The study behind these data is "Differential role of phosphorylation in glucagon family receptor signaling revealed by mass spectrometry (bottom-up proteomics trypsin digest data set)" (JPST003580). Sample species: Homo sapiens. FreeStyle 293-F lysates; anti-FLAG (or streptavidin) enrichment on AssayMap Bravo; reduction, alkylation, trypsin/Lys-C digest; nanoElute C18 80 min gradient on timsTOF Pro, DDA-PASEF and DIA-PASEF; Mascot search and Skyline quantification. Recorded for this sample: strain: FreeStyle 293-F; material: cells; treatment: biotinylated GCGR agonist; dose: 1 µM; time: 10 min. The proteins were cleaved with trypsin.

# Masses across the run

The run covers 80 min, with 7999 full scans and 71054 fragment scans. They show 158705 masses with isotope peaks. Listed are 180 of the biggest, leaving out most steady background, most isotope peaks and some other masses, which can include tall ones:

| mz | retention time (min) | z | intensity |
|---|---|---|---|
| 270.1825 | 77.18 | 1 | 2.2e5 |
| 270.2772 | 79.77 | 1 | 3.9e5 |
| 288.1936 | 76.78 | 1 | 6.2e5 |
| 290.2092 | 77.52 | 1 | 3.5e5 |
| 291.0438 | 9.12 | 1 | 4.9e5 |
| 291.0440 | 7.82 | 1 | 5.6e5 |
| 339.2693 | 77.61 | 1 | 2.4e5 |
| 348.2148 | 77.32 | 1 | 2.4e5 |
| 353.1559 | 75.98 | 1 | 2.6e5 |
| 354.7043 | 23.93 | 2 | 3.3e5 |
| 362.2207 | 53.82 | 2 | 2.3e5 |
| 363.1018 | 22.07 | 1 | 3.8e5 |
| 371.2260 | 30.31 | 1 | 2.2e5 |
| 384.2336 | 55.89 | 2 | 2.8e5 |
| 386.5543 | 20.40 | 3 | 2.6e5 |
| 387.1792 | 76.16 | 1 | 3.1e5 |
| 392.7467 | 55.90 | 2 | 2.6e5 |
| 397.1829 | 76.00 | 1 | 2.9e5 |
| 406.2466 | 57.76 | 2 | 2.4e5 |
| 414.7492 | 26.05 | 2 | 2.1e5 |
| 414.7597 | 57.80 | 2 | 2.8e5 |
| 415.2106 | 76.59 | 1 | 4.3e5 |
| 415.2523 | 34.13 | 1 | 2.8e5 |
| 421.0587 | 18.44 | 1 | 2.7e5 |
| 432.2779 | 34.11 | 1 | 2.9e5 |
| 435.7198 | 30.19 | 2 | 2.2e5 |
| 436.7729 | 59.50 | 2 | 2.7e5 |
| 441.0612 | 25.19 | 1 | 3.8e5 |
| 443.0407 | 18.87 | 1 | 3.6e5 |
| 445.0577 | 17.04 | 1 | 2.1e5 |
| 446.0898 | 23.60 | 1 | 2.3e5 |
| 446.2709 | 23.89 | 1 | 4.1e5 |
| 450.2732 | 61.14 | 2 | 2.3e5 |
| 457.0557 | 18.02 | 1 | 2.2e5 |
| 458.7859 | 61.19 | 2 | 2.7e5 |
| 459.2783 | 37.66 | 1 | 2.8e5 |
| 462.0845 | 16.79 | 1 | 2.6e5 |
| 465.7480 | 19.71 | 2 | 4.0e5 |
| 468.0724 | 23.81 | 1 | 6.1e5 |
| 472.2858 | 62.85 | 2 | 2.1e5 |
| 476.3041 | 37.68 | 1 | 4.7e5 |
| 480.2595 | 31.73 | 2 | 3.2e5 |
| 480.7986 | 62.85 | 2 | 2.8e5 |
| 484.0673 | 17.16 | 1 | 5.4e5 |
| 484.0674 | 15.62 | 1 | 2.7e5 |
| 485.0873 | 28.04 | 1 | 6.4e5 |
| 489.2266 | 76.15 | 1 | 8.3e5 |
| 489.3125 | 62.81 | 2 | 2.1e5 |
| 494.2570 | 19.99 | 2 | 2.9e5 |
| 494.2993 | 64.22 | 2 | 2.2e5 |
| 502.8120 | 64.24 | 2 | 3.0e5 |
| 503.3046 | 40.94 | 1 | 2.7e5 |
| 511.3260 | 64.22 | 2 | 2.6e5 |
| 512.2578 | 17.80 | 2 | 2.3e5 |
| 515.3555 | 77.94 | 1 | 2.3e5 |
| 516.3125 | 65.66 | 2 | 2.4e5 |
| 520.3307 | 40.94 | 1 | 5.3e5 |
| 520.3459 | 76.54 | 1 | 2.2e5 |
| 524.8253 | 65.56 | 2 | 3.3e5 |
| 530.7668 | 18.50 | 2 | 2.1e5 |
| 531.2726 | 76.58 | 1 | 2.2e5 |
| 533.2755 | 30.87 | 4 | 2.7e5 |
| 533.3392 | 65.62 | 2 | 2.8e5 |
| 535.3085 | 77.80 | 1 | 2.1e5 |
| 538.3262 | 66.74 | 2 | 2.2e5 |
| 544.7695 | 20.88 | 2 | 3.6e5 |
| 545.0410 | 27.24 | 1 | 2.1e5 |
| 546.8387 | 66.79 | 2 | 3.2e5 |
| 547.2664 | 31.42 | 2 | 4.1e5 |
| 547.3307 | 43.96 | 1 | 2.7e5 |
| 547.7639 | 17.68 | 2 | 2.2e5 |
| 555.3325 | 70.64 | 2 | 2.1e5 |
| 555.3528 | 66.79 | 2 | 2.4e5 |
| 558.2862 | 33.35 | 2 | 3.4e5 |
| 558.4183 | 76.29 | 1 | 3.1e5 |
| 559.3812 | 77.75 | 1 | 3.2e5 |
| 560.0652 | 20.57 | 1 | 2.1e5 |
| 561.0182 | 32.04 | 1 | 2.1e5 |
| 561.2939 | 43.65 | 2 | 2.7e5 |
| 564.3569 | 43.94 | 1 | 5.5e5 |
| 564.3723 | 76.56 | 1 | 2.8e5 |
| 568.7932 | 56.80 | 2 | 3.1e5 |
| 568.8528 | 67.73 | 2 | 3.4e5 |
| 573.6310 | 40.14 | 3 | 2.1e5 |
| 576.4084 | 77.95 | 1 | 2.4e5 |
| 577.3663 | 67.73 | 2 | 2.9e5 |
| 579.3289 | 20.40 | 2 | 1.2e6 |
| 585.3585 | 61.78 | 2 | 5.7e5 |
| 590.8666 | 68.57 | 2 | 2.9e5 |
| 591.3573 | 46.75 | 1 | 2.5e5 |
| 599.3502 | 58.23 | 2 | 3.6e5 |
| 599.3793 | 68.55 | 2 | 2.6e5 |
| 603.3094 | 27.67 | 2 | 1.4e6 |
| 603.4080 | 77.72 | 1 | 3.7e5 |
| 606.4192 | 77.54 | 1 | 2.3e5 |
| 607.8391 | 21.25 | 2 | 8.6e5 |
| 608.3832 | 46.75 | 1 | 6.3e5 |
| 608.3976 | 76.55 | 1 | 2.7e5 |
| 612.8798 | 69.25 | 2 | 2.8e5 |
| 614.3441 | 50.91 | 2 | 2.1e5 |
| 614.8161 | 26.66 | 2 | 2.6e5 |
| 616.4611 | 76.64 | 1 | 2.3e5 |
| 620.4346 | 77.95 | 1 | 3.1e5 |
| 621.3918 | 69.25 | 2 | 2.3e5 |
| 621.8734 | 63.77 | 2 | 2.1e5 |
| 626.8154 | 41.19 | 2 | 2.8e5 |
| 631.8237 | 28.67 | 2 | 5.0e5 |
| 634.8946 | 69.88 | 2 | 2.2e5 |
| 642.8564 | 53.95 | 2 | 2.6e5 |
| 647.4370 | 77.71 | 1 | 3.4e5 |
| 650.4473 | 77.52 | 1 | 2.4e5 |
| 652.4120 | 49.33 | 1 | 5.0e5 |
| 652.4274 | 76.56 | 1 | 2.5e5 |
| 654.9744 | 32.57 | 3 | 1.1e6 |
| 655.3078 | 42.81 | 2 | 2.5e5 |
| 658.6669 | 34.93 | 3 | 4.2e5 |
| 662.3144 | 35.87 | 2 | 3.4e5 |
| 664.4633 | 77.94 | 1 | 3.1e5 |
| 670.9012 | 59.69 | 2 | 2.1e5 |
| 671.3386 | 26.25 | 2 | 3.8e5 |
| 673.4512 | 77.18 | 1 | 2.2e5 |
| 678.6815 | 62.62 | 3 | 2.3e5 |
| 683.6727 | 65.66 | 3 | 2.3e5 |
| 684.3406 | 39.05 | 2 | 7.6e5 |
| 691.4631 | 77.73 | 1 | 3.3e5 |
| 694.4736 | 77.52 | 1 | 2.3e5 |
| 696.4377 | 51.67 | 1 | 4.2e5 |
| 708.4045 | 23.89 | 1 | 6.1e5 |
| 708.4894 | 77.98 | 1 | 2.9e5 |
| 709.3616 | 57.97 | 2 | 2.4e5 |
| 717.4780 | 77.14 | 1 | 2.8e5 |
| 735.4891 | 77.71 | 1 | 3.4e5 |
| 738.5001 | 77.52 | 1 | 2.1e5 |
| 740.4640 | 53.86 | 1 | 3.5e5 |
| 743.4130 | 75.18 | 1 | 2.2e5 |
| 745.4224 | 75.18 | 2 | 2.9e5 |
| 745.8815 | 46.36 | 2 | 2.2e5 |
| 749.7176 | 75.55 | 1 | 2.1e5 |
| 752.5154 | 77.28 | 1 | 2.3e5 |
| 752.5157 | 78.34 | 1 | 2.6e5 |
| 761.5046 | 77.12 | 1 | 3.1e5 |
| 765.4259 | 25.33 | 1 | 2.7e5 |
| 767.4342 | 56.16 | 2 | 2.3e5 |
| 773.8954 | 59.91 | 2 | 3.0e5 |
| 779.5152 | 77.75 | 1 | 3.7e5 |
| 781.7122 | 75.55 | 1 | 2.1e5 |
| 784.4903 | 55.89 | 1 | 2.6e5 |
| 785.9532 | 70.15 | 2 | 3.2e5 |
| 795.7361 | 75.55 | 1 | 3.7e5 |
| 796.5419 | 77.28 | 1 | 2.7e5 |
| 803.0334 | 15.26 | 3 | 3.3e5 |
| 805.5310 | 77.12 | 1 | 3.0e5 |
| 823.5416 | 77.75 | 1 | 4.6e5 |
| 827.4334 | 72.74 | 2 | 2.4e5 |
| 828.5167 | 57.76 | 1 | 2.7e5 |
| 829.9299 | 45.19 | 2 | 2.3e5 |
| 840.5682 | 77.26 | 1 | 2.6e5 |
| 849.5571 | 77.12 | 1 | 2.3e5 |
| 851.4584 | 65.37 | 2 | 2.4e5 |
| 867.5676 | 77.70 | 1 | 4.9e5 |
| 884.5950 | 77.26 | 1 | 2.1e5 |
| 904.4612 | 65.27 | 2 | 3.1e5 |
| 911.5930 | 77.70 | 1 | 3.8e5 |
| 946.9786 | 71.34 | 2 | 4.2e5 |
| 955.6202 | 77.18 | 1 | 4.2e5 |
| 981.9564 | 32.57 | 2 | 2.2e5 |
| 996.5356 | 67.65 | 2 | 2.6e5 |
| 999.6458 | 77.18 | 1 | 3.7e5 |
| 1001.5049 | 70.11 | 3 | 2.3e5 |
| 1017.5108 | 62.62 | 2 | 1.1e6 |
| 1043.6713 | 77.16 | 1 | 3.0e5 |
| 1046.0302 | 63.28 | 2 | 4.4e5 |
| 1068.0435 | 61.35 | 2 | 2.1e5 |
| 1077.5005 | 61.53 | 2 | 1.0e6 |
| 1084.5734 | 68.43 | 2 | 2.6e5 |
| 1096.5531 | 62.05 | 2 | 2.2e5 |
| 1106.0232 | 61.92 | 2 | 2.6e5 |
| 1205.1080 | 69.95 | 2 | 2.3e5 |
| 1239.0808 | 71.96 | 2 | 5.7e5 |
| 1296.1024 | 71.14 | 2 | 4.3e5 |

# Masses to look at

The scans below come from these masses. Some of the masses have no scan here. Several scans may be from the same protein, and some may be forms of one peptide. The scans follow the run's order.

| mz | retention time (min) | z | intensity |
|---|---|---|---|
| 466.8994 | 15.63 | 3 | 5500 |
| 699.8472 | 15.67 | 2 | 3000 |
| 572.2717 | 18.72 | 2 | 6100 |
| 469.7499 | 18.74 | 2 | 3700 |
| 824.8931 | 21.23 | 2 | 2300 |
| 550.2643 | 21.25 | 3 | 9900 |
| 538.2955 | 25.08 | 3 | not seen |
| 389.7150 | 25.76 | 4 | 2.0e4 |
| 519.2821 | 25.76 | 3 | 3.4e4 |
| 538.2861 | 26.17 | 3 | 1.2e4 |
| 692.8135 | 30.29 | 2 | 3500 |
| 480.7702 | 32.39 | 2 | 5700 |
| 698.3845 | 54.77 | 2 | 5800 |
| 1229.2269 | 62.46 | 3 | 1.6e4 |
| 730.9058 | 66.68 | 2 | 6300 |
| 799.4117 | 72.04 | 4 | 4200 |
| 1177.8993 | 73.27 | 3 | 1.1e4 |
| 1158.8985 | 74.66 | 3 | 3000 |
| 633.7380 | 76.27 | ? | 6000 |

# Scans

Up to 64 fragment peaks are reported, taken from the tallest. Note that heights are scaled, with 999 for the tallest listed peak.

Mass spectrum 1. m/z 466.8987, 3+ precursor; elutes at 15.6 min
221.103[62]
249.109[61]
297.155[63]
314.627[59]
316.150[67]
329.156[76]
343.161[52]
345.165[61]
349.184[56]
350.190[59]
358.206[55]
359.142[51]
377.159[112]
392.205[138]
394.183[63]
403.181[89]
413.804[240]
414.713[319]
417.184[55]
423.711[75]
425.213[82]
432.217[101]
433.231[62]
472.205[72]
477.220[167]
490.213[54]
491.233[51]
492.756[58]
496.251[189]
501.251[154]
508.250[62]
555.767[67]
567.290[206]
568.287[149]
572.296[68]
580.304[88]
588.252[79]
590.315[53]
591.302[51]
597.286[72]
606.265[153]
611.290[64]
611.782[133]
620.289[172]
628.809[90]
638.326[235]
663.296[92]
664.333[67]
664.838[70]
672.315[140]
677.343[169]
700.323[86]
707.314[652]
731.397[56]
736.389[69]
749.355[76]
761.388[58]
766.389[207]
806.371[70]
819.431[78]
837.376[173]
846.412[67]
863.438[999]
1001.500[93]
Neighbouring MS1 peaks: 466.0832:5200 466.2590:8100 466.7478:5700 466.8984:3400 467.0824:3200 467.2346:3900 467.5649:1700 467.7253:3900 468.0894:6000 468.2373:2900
Sequence: AAQQHPQAAASYR - 0.99
Fragment ions: 297.155 is PQA internal, 394.183 is QQH internal, 423.711 is y8-NH3++, 425.213 is y3, 432.217 is y8++, 491.233 is QQHP internal, 496.251 is y4, 555.767 is y10-H2O++, 567.290 is y5, 620.289 is y11-NH3++, 628.809 is y11++, 638.326 is y6, 664.333 is y12++, 664.838 is y12++ iso1, 749.355 is y7-NH3, 766.389 is y7, 846.412 is y8-NH3, 863.438 is y8

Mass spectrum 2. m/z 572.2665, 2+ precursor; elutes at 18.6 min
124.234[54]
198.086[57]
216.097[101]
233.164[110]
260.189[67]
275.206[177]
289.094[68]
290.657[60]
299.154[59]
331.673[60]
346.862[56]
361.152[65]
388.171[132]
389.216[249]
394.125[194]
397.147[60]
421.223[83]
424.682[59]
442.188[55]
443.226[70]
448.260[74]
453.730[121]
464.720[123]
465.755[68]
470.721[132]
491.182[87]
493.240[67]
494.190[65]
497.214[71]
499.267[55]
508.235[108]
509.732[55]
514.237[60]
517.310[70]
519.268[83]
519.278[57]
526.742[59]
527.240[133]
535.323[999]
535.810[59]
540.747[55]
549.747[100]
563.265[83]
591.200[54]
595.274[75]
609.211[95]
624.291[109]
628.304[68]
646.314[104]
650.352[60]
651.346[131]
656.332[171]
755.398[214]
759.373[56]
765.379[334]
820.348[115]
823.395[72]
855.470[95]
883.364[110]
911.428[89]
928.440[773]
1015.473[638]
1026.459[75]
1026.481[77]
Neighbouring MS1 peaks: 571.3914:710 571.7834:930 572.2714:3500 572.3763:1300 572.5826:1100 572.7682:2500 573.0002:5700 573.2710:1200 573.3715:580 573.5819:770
Sequence: (+57.02)-ASYDDPYKK - 0.85
Fragment ions: 198.086 is b2-H2O, 216.097 is b2, 275.206 is y2, 361.152 is b3-H2O, 389.216 is PYK internal, 394.125 is YDD internal, 464.720 is y7++, 494.190 is b4, 508.235 is y8++, 517.310 is y4-H2O, 535.323 is y4, 563.265 is precursor-H2O++, 591.200 is b5-H2O, 609.211 is b5, 650.352 is y5, 765.379 is y6, 911.428 is y7-NH3, 928.440 is y7, 1015.473 is y8

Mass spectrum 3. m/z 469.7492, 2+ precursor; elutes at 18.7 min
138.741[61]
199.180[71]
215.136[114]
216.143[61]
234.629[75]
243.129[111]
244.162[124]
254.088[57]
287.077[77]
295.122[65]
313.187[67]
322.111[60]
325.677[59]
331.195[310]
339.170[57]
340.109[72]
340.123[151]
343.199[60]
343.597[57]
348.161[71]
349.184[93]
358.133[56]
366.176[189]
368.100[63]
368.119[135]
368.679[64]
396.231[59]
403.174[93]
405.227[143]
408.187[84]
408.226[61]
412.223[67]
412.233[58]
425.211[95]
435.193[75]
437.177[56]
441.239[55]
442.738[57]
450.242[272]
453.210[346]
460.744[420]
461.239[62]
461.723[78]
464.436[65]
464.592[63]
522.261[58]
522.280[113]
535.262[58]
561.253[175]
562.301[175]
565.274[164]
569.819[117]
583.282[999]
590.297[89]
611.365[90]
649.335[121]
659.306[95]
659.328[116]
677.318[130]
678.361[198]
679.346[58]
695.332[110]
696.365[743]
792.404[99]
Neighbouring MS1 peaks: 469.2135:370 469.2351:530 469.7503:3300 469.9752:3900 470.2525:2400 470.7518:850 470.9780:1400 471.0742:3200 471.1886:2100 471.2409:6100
Sequence: ELIDHSPK - 0.99
Fragment ions: 215.136 is a2, 234.629 is y4++, 243.129 is b2, 244.162 is y2, 313.187 is y3-H2O, 322.111 is DHS-H2O internal, 331.195 is y3, 339.170 is b6-H2O++, 340.123 is DHS internal, 366.176 is IDH internal, 396.231 is y7-H2O++, 405.227 is y7++, 437.177 is DHSP internal, 450.242 is y4-H2O, 460.744 is precursor-H2O++, 461.239 is precursor-NH3++, 565.274 is y5-H2O, 583.282 is y5, 590.297 is b5-H2O, 677.318 is b6-H2O, 678.361 is y6-H2O, 679.346 is y6-NH3, 695.332 is b6, 696.365 is y6, 792.404 is b7

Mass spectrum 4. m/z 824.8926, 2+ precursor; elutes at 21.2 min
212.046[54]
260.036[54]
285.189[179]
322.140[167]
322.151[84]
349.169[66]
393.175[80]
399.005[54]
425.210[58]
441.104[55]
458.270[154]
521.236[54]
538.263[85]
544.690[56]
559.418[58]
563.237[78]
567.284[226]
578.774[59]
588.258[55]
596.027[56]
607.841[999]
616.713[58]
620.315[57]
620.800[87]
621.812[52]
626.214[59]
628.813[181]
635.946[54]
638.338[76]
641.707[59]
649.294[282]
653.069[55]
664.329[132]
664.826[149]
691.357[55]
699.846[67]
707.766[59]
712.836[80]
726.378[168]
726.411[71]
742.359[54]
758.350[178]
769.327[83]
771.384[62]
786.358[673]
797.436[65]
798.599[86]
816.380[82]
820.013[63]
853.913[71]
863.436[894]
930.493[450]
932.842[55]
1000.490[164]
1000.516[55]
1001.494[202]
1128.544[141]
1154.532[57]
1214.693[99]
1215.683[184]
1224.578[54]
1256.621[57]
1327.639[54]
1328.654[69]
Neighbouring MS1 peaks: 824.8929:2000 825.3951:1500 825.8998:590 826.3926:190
Relative to scan 1, the neutral mass is about 250.10 Da heavier. Shared peaks include scan 1's y3, y5, y6, y8, y11++ and y12++.
Sequence: SYAAQQHPQAAASYR - 0.99
Fragment ions: 322.140 is b3, 393.175 is b4, 425.210 is y3, 521.236 is b5, 567.284 is y5, 620.315 is y6-H2O, 628.813 is y11++, 638.338 is y6, 649.294 is b6, 664.329 is y12++, 664.826 is y12++ iso1, 699.846 is y13++, 769.327 is b7-NH3, 786.358 is b7, 816.380 is precursor-NH3++, 863.436 is y8, 1000.490 is y9, 1001.494 is y9 iso1, 1128.544 is y10, 1224.578 is b12, 1256.621 is y11, 1327.639 is y12

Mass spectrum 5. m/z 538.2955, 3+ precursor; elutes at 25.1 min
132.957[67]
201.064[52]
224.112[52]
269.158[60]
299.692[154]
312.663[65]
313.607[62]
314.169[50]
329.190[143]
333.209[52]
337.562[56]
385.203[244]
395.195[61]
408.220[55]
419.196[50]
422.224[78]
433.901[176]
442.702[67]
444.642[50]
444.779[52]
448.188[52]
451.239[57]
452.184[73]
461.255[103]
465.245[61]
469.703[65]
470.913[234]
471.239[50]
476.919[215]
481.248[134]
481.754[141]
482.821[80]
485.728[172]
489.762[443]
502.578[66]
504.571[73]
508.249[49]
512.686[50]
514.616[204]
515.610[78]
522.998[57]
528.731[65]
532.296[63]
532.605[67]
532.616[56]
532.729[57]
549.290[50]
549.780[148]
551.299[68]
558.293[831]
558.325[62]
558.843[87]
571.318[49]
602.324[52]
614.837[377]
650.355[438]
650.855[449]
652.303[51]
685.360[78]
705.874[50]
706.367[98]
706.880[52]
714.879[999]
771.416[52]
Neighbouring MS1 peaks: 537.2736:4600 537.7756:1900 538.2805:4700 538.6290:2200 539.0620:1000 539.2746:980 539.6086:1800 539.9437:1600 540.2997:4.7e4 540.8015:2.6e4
Sequence: AIEALHGH(+57.02)ELRPGR - 0.60; AIEALHGHE(+57.02)LRPGR - 0.10
Fragment ions (first sequence): 299.692 is y5++, 314.169 is b3, 329.190 is y3, 385.203 is b4, 433.901 is y11+++, 461.255 is y7++, 476.919 is y12+++, 481.248 is y8-NH3++, 481.754 is y8-NH3++ iso1, 489.762 is y8++, 508.249 is b9++, 514.616 is y13+++, 532.296 is precursor-H2O+++, 532.616 is precursor-NH3+++, 549.290 is y9-H2O++, 549.780 is y9-NH3++, 558.293 is y9++, 614.837 is y10++, 650.355 is y11++, 650.855 is y11++ iso1, 705.874 is y12-H2O++, 706.367 is y12-NH3++, 714.879 is y12++, 771.416 is y13++

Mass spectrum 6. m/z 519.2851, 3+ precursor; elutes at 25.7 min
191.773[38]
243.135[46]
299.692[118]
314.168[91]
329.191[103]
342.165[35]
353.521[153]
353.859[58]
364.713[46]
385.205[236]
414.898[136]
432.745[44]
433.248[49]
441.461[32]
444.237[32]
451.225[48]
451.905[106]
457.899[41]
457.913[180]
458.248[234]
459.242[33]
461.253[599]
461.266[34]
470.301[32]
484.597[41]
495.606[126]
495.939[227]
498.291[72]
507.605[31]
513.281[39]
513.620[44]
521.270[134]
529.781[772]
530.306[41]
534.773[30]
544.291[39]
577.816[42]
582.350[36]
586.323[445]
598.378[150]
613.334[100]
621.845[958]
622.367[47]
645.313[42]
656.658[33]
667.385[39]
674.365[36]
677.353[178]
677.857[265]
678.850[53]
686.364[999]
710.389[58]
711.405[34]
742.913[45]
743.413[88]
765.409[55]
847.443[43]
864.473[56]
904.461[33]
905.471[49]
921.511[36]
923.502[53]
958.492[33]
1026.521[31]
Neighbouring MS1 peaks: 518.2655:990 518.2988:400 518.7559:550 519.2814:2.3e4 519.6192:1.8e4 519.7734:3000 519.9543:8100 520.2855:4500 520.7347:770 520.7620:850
Sequence: AIEALHGHELRPGR - 0.99
Fragment ions: 243.135 is IE internal, 299.692 is y5++, 314.168 is b3, 329.191 is y3, 385.205 is b4, 414.898 is y11+++, 432.745 is y7++, 457.913 is y12+++, 458.248 is y12+++ iso1, 461.253 is y8++, 495.606 is y13+++, 495.939 is y13+++ iso1, 498.291 is b5, 513.281 is precursor-H2O+++, 513.620 is precursor-NH3+++, 521.270 is y9-NH3++, 529.781 is y9++, 577.816 is y10-NH3++, 586.323 is y10++, 598.378 is y5, 613.334 is y11-NH3++, 621.845 is y11++, 674.365 is b7-H2O, 677.353 is y12-H2O++, 677.857 is y12-NH3++, 686.364 is y12++, 710.389 is y6-NH3, 742.913 is y13++, 847.443 is y7-NH3, 864.473 is y7, 904.461 is y8-NH3, 921.511 is y8

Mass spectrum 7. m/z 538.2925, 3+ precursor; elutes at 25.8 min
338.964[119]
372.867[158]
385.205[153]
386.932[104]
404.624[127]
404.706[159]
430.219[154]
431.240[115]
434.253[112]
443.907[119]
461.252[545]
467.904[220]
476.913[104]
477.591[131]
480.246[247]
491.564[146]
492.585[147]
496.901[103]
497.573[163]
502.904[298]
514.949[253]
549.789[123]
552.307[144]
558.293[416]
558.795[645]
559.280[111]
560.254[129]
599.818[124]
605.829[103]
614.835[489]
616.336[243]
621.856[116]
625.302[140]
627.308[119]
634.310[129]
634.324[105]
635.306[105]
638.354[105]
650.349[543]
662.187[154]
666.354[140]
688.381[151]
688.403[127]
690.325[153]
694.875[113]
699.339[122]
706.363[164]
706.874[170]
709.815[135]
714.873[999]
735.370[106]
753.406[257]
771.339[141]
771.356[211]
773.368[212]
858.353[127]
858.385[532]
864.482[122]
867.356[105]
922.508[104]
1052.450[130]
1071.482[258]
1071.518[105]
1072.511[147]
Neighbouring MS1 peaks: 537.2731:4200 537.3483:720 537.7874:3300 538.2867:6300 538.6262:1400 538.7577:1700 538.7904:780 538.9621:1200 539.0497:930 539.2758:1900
Sequence: AIEALH(+57.02)GHELRPGR - 0.30; AIEALHGH(+57.02)ELRPGR - 0.05
Fragment ions (first sequence): 385.205 is b4, 461.252 is y8++, 558.293 is y9++, 605.829 is y10-H2O++, 614.835 is y10++, 634.324 is b11-NH3++, 650.349 is y11++, 706.363 is y12-NH3++, 714.873 is y12++, 864.482 is y7

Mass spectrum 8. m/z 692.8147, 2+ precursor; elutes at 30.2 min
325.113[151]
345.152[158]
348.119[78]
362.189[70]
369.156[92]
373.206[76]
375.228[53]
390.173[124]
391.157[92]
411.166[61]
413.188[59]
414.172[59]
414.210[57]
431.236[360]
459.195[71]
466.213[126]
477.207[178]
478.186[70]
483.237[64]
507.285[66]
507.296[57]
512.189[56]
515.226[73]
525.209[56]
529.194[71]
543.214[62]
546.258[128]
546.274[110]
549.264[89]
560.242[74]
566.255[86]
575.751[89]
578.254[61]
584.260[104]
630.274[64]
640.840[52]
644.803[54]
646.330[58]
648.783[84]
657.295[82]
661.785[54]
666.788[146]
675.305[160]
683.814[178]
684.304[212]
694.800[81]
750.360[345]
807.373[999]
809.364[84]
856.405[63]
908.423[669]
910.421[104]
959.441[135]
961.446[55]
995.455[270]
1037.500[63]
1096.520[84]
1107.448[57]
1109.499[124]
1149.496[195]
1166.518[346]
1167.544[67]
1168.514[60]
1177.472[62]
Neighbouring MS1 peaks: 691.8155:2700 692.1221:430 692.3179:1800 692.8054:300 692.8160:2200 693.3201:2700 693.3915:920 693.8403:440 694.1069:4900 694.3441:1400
Sequence: AFGNSTGGFDGQAR - 0.99
Fragment ions: 390.173 is b4, 414.210 is y4-NH3, 431.236 is y4, 459.195 is b5-H2O, 477.207 is b5, 546.258 is y5, 560.242 is b6-H2O, 578.254 is b6, 648.783 is y13-NH3++, 657.295 is y13++, 683.814 is precursor-H2O++, 684.304 is precursor-NH3++, 750.360 is y7, 807.373 is y8, 908.423 is y9, 995.455 is y10, 1109.499 is y11, 1149.496 is y12-NH3, 1166.518 is y12

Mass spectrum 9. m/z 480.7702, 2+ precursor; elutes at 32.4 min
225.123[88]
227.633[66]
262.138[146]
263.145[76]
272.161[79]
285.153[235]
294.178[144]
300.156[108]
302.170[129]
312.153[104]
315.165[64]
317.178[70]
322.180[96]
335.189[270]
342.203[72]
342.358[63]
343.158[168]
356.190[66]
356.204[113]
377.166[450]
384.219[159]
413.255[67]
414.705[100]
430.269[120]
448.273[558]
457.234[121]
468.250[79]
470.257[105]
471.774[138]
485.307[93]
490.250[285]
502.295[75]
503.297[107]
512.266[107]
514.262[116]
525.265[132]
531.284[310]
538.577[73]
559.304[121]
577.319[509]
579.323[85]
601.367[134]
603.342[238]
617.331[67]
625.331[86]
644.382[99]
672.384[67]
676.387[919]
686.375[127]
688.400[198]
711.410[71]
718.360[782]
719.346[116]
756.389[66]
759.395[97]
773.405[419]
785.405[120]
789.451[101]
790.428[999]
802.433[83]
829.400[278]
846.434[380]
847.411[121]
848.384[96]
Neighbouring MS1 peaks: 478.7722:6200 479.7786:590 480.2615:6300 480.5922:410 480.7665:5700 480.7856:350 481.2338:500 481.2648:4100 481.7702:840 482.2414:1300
Sequence: (+57.02)-INVELSTK - 0.90
Fragment ions: 285.153 is b2, 302.170 is LST internal, 317.178 is y3-H2O, 335.189 is y3, 343.158 is NVE internal, 384.219 is b3, 430.269 is y4-H2O, 448.273 is y4, 471.774 is precursor-H2O++, 559.304 is y5-H2O, 577.319 is y5, 676.387 is y6, 773.405 is y7-NH3, 790.428 is y7

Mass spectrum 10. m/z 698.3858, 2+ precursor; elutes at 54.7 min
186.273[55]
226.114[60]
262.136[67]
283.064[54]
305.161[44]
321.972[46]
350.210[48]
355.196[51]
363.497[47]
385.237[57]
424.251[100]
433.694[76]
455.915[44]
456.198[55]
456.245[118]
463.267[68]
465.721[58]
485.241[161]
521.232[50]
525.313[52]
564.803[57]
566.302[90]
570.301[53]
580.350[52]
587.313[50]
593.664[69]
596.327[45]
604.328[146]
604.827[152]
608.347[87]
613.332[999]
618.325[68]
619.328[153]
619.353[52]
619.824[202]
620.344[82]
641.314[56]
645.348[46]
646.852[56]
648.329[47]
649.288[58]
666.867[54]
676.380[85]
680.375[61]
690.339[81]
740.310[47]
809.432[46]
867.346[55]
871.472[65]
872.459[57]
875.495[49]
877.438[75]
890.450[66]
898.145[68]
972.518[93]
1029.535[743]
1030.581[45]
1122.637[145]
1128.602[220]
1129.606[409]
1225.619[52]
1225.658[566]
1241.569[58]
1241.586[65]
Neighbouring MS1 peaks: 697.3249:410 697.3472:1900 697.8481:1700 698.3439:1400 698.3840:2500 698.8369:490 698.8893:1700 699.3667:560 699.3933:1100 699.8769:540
Sequence: (+57.02)-LPVGTTATLYFR - 0.90
Fragment ions: 305.161 is y2-NH3, 355.196 is PVGT internal, 424.251 is b4, 456.245 is PVGTT internal, 485.241 is y3, 525.313 is b5, 564.803 is y10++, 604.328 is y11-H2O++, 604.827 is y11-NH3++, 608.347 is b6-H2O, 613.332 is y11++, 871.472 is y7, 972.518 is y8, 1029.535 is y9, 1128.602 is y10, 1225.658 is y11

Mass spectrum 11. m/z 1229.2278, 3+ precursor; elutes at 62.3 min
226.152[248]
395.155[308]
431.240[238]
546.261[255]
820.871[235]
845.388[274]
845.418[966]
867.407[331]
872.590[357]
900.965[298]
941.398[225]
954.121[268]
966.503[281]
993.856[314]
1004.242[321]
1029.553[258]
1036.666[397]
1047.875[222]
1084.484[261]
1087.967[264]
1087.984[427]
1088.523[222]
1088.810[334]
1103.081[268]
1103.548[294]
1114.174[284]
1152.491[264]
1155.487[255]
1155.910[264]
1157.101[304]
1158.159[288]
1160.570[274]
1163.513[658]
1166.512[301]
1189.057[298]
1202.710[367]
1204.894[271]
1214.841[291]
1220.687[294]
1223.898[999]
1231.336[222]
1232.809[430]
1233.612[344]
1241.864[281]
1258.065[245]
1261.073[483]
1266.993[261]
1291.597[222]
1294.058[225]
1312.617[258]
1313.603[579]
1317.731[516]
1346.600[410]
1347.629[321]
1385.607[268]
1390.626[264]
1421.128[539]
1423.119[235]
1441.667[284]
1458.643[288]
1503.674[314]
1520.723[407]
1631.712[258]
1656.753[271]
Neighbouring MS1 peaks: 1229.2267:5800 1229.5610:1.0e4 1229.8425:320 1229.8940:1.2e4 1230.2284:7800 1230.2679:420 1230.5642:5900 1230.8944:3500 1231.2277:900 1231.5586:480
Relative to scan 8, this peptide measures about 2301.05 Da heavier. The peaks in common include that scan's y4, y5 and y12.
Sequence: KPGAGDTAFPGTGGFSATFDYQQAFGNSTGGFDGQAR - 0.60
Fragment ions: 226.152 is b2, 431.240 is y4, 546.261 is y5, 820.871 is y16++, 845.418 is b9, 1166.512 is y12, 1313.603 is y13, 1421.128 is y28++, 1656.753 is b34++

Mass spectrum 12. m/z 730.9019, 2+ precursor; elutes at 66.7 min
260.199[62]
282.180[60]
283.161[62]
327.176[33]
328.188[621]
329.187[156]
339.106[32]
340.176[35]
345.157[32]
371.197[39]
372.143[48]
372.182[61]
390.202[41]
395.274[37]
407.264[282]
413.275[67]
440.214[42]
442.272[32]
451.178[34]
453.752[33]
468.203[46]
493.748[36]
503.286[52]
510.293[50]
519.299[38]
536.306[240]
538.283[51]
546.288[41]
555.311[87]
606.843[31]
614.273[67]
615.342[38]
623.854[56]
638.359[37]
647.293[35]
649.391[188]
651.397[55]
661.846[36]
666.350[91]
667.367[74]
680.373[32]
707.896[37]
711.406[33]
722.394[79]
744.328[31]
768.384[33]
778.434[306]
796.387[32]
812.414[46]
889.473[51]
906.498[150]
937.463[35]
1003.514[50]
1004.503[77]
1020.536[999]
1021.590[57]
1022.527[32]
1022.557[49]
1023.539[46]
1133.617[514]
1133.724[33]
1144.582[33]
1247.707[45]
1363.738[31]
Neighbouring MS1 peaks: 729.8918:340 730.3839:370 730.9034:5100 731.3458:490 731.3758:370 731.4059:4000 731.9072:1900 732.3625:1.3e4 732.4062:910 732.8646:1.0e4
Sequence: VDLLNQEIEFLK - 0.99
Fragment ions: 260.199 is y2, 328.188 is b3, 390.202 is IEF internal, 407.264 is y3, 453.752 is y7++, 503.286 is IEFL internal, 536.306 is y4, 538.283 is b5-NH3, 555.311 is b5, 615.342 is y10-NH3++, 623.854 is y10++, 649.391 is y5, 666.350 is b6-NH3, 722.394 is precursor-NH3++, 778.434 is y6, 812.414 is b7, 889.473 is y7-NH3, 906.498 is y7, 1003.514 is y8-NH3, 1020.536 is y8, 1133.617 is y9

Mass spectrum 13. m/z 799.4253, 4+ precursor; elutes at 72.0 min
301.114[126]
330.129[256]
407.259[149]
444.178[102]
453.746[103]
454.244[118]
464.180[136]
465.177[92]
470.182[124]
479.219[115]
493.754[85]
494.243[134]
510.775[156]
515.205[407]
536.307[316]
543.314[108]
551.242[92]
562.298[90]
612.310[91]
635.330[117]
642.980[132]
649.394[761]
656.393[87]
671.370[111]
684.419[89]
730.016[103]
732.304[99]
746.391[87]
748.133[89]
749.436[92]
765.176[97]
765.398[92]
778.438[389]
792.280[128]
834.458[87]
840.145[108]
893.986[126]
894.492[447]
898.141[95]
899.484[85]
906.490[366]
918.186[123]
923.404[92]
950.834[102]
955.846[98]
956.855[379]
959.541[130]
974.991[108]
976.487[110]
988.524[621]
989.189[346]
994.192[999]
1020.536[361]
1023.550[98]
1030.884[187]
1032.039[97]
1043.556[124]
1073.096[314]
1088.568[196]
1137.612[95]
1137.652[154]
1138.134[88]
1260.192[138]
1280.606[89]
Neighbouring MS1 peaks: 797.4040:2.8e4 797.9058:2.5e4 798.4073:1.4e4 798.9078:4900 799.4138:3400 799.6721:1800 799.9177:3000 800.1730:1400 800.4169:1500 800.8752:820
Relative to scan 12, the neutral mass is about 1733.88 Da heavier. Recurring here: scan 12's y3, y4, y5, y6, y7, y7++ and y8.
Sequence: DVDNAYMIKVELQSKVDLLNQEIEFLK - 0.99
Fragment ions: 301.114 is DNA internal, 330.129 is b3, 407.259 is y3, 444.178 is b4, 453.746 is y7++, 454.244 is y7++ iso1, 464.180 is DNAY internal, 510.775 is y8++, 515.205 is b5, 536.307 is y4, 649.394 is y5, 778.438 is y6, 792.280 is b7-NH3, 893.986 is y15-NH3++, 906.490 is y7, 955.846 is y24+++, 974.991 is b17++, 994.192 is y25+++, 1020.536 is y8, 1023.550 is y17++, 1073.096 is y18++

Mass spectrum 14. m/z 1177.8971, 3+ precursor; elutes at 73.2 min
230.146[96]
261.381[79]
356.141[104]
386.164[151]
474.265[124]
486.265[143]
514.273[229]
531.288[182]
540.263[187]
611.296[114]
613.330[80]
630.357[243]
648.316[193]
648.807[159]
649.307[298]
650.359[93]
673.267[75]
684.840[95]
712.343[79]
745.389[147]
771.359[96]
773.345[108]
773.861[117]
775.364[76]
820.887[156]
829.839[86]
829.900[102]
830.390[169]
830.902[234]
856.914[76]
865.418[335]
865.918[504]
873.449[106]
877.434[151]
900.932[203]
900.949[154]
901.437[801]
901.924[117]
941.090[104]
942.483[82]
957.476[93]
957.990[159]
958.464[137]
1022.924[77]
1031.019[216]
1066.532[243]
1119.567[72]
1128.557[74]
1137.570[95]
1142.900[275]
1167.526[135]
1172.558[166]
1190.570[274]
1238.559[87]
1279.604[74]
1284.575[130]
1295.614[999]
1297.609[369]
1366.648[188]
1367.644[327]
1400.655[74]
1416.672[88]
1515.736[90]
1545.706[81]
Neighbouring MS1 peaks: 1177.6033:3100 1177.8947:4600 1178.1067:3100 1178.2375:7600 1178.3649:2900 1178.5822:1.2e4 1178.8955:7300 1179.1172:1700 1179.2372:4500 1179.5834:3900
Sequence: IFVGNVDGADTTPEELAALFAPYGTVM(+57.02)SC(+57.02)AVMK - 0.25; IFVGNVDGADTTPEELAALFAPYGTVMSC(+57.02)AVM(+57.02)K - 0.10
Fragment ions (first sequence): 514.273 is b5-NH3, 531.288 is b5, 613.330 is b6-NH3, 630.357 is b6, 745.389 is b7, 873.449 is b9, 901.924 is y16++, 1172.558 is b12-H2O, 1190.570 is b12, 1400.655 is y12, 1416.672 is b14, 1545.706 is b15

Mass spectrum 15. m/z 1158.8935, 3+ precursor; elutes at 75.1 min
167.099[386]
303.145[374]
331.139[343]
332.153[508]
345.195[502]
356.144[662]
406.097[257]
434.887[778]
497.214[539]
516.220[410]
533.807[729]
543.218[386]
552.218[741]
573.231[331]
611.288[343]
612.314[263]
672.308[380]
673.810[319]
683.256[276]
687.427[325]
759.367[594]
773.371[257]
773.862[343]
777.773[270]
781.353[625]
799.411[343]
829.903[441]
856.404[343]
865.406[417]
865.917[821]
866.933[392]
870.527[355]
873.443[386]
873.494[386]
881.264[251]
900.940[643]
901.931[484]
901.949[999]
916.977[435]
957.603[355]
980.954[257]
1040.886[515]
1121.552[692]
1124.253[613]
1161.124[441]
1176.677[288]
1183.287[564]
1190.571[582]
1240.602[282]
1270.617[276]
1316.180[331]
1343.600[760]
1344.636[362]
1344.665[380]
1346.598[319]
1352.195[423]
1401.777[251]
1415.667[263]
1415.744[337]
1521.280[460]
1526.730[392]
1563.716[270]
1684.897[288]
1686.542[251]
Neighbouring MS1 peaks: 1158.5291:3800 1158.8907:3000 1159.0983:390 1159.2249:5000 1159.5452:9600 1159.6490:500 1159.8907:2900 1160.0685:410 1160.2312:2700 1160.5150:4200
Sequence: IFVGNVDGADTTPEELAALFAPYGTVMSC(+57.02)AVMK - 0.60
Fragment ions: 672.308 is y12++, 781.353 is y14++, 856.404 is b9-NH3, 873.443 is b9, 1190.571 is b12, 1270.617 is b13-NH3, 1343.600 is y12

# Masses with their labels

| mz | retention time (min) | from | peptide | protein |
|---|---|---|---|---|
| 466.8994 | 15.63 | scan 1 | AAQQHPQAAASYR | RBM14 |
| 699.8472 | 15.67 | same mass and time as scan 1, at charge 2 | AAQQHPQAAASYR | RBM14 |
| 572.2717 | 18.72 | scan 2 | (+57.02)-ASYDDPYKK | RBM14 |
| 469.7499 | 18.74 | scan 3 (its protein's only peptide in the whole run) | ELIDHSPK | NDUFB5 (rests on one peptide) |
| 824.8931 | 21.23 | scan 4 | SYAAQQHPQAAASYR | RBM14 |
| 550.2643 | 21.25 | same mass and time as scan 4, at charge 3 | SYAAQQHPQAAASYR | RBM14 |
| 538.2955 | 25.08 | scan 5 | AIEALHGH(+57.02)ELRPGR (uncertain) | RBM14, if the peptide is right |
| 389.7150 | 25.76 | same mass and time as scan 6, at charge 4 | AIEALHGHELRPGR | RBM14 |
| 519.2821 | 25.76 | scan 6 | AIEALHGHELRPGR | RBM14 |
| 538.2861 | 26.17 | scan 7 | AIEALH(+57.02)GHELRPGR (only a guess) | RBM14, if the peptide is right |
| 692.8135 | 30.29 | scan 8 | AFGNSTGGFDGQAR | RBM14 |
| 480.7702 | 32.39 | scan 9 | (+57.02)-INVELSTK | RBM14 |
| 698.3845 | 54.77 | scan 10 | (+57.02)-LPVGTTATLYFR | TECR |
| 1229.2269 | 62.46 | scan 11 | KPGAGDTAFPGTGGFSATFDYQQAFGNSTGGFDGQAR (uncertain) | RBM14, if the peptide is right |
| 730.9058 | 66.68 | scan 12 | VDLLNQEIEFLK | KRT2 (or a close relative), a contaminant |
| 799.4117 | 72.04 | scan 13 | DVDNAYMIKVELQSKVDLLNQEIEFLK | KRT2 (or a close relative), a contaminant |
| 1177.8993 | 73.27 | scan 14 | IFVGNVDGADTTPEELAALFAPYGTVM(+57.02)SC(+57.02)AVMK (only a guess) | RBM14, if the peptide is right |
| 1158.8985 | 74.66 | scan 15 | IFVGNVDGADTTPEELAALFAPYGTVMSC(+57.02)AVMK (uncertain) | RBM14, if the peptide is right |
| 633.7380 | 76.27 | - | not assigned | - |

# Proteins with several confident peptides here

- Scans 1, 2, 4, 6, 8 and 9: 6 peptides of RNA-binding protein 14 (RBM14, Q96PK6). These scans cover residues 51-64, 142-149, 190-203, 527-541 and 586-594 of its 669 residues. Scans 5, 7, 11, 14 and 15 may belong here too.
- Scans 12 and 13: 2 peptides of Keratin, type II cytoskeletal 2 epidermal (KRT2, P35908), a common contaminant. These scans cover residues 288-314 of its 639 residues.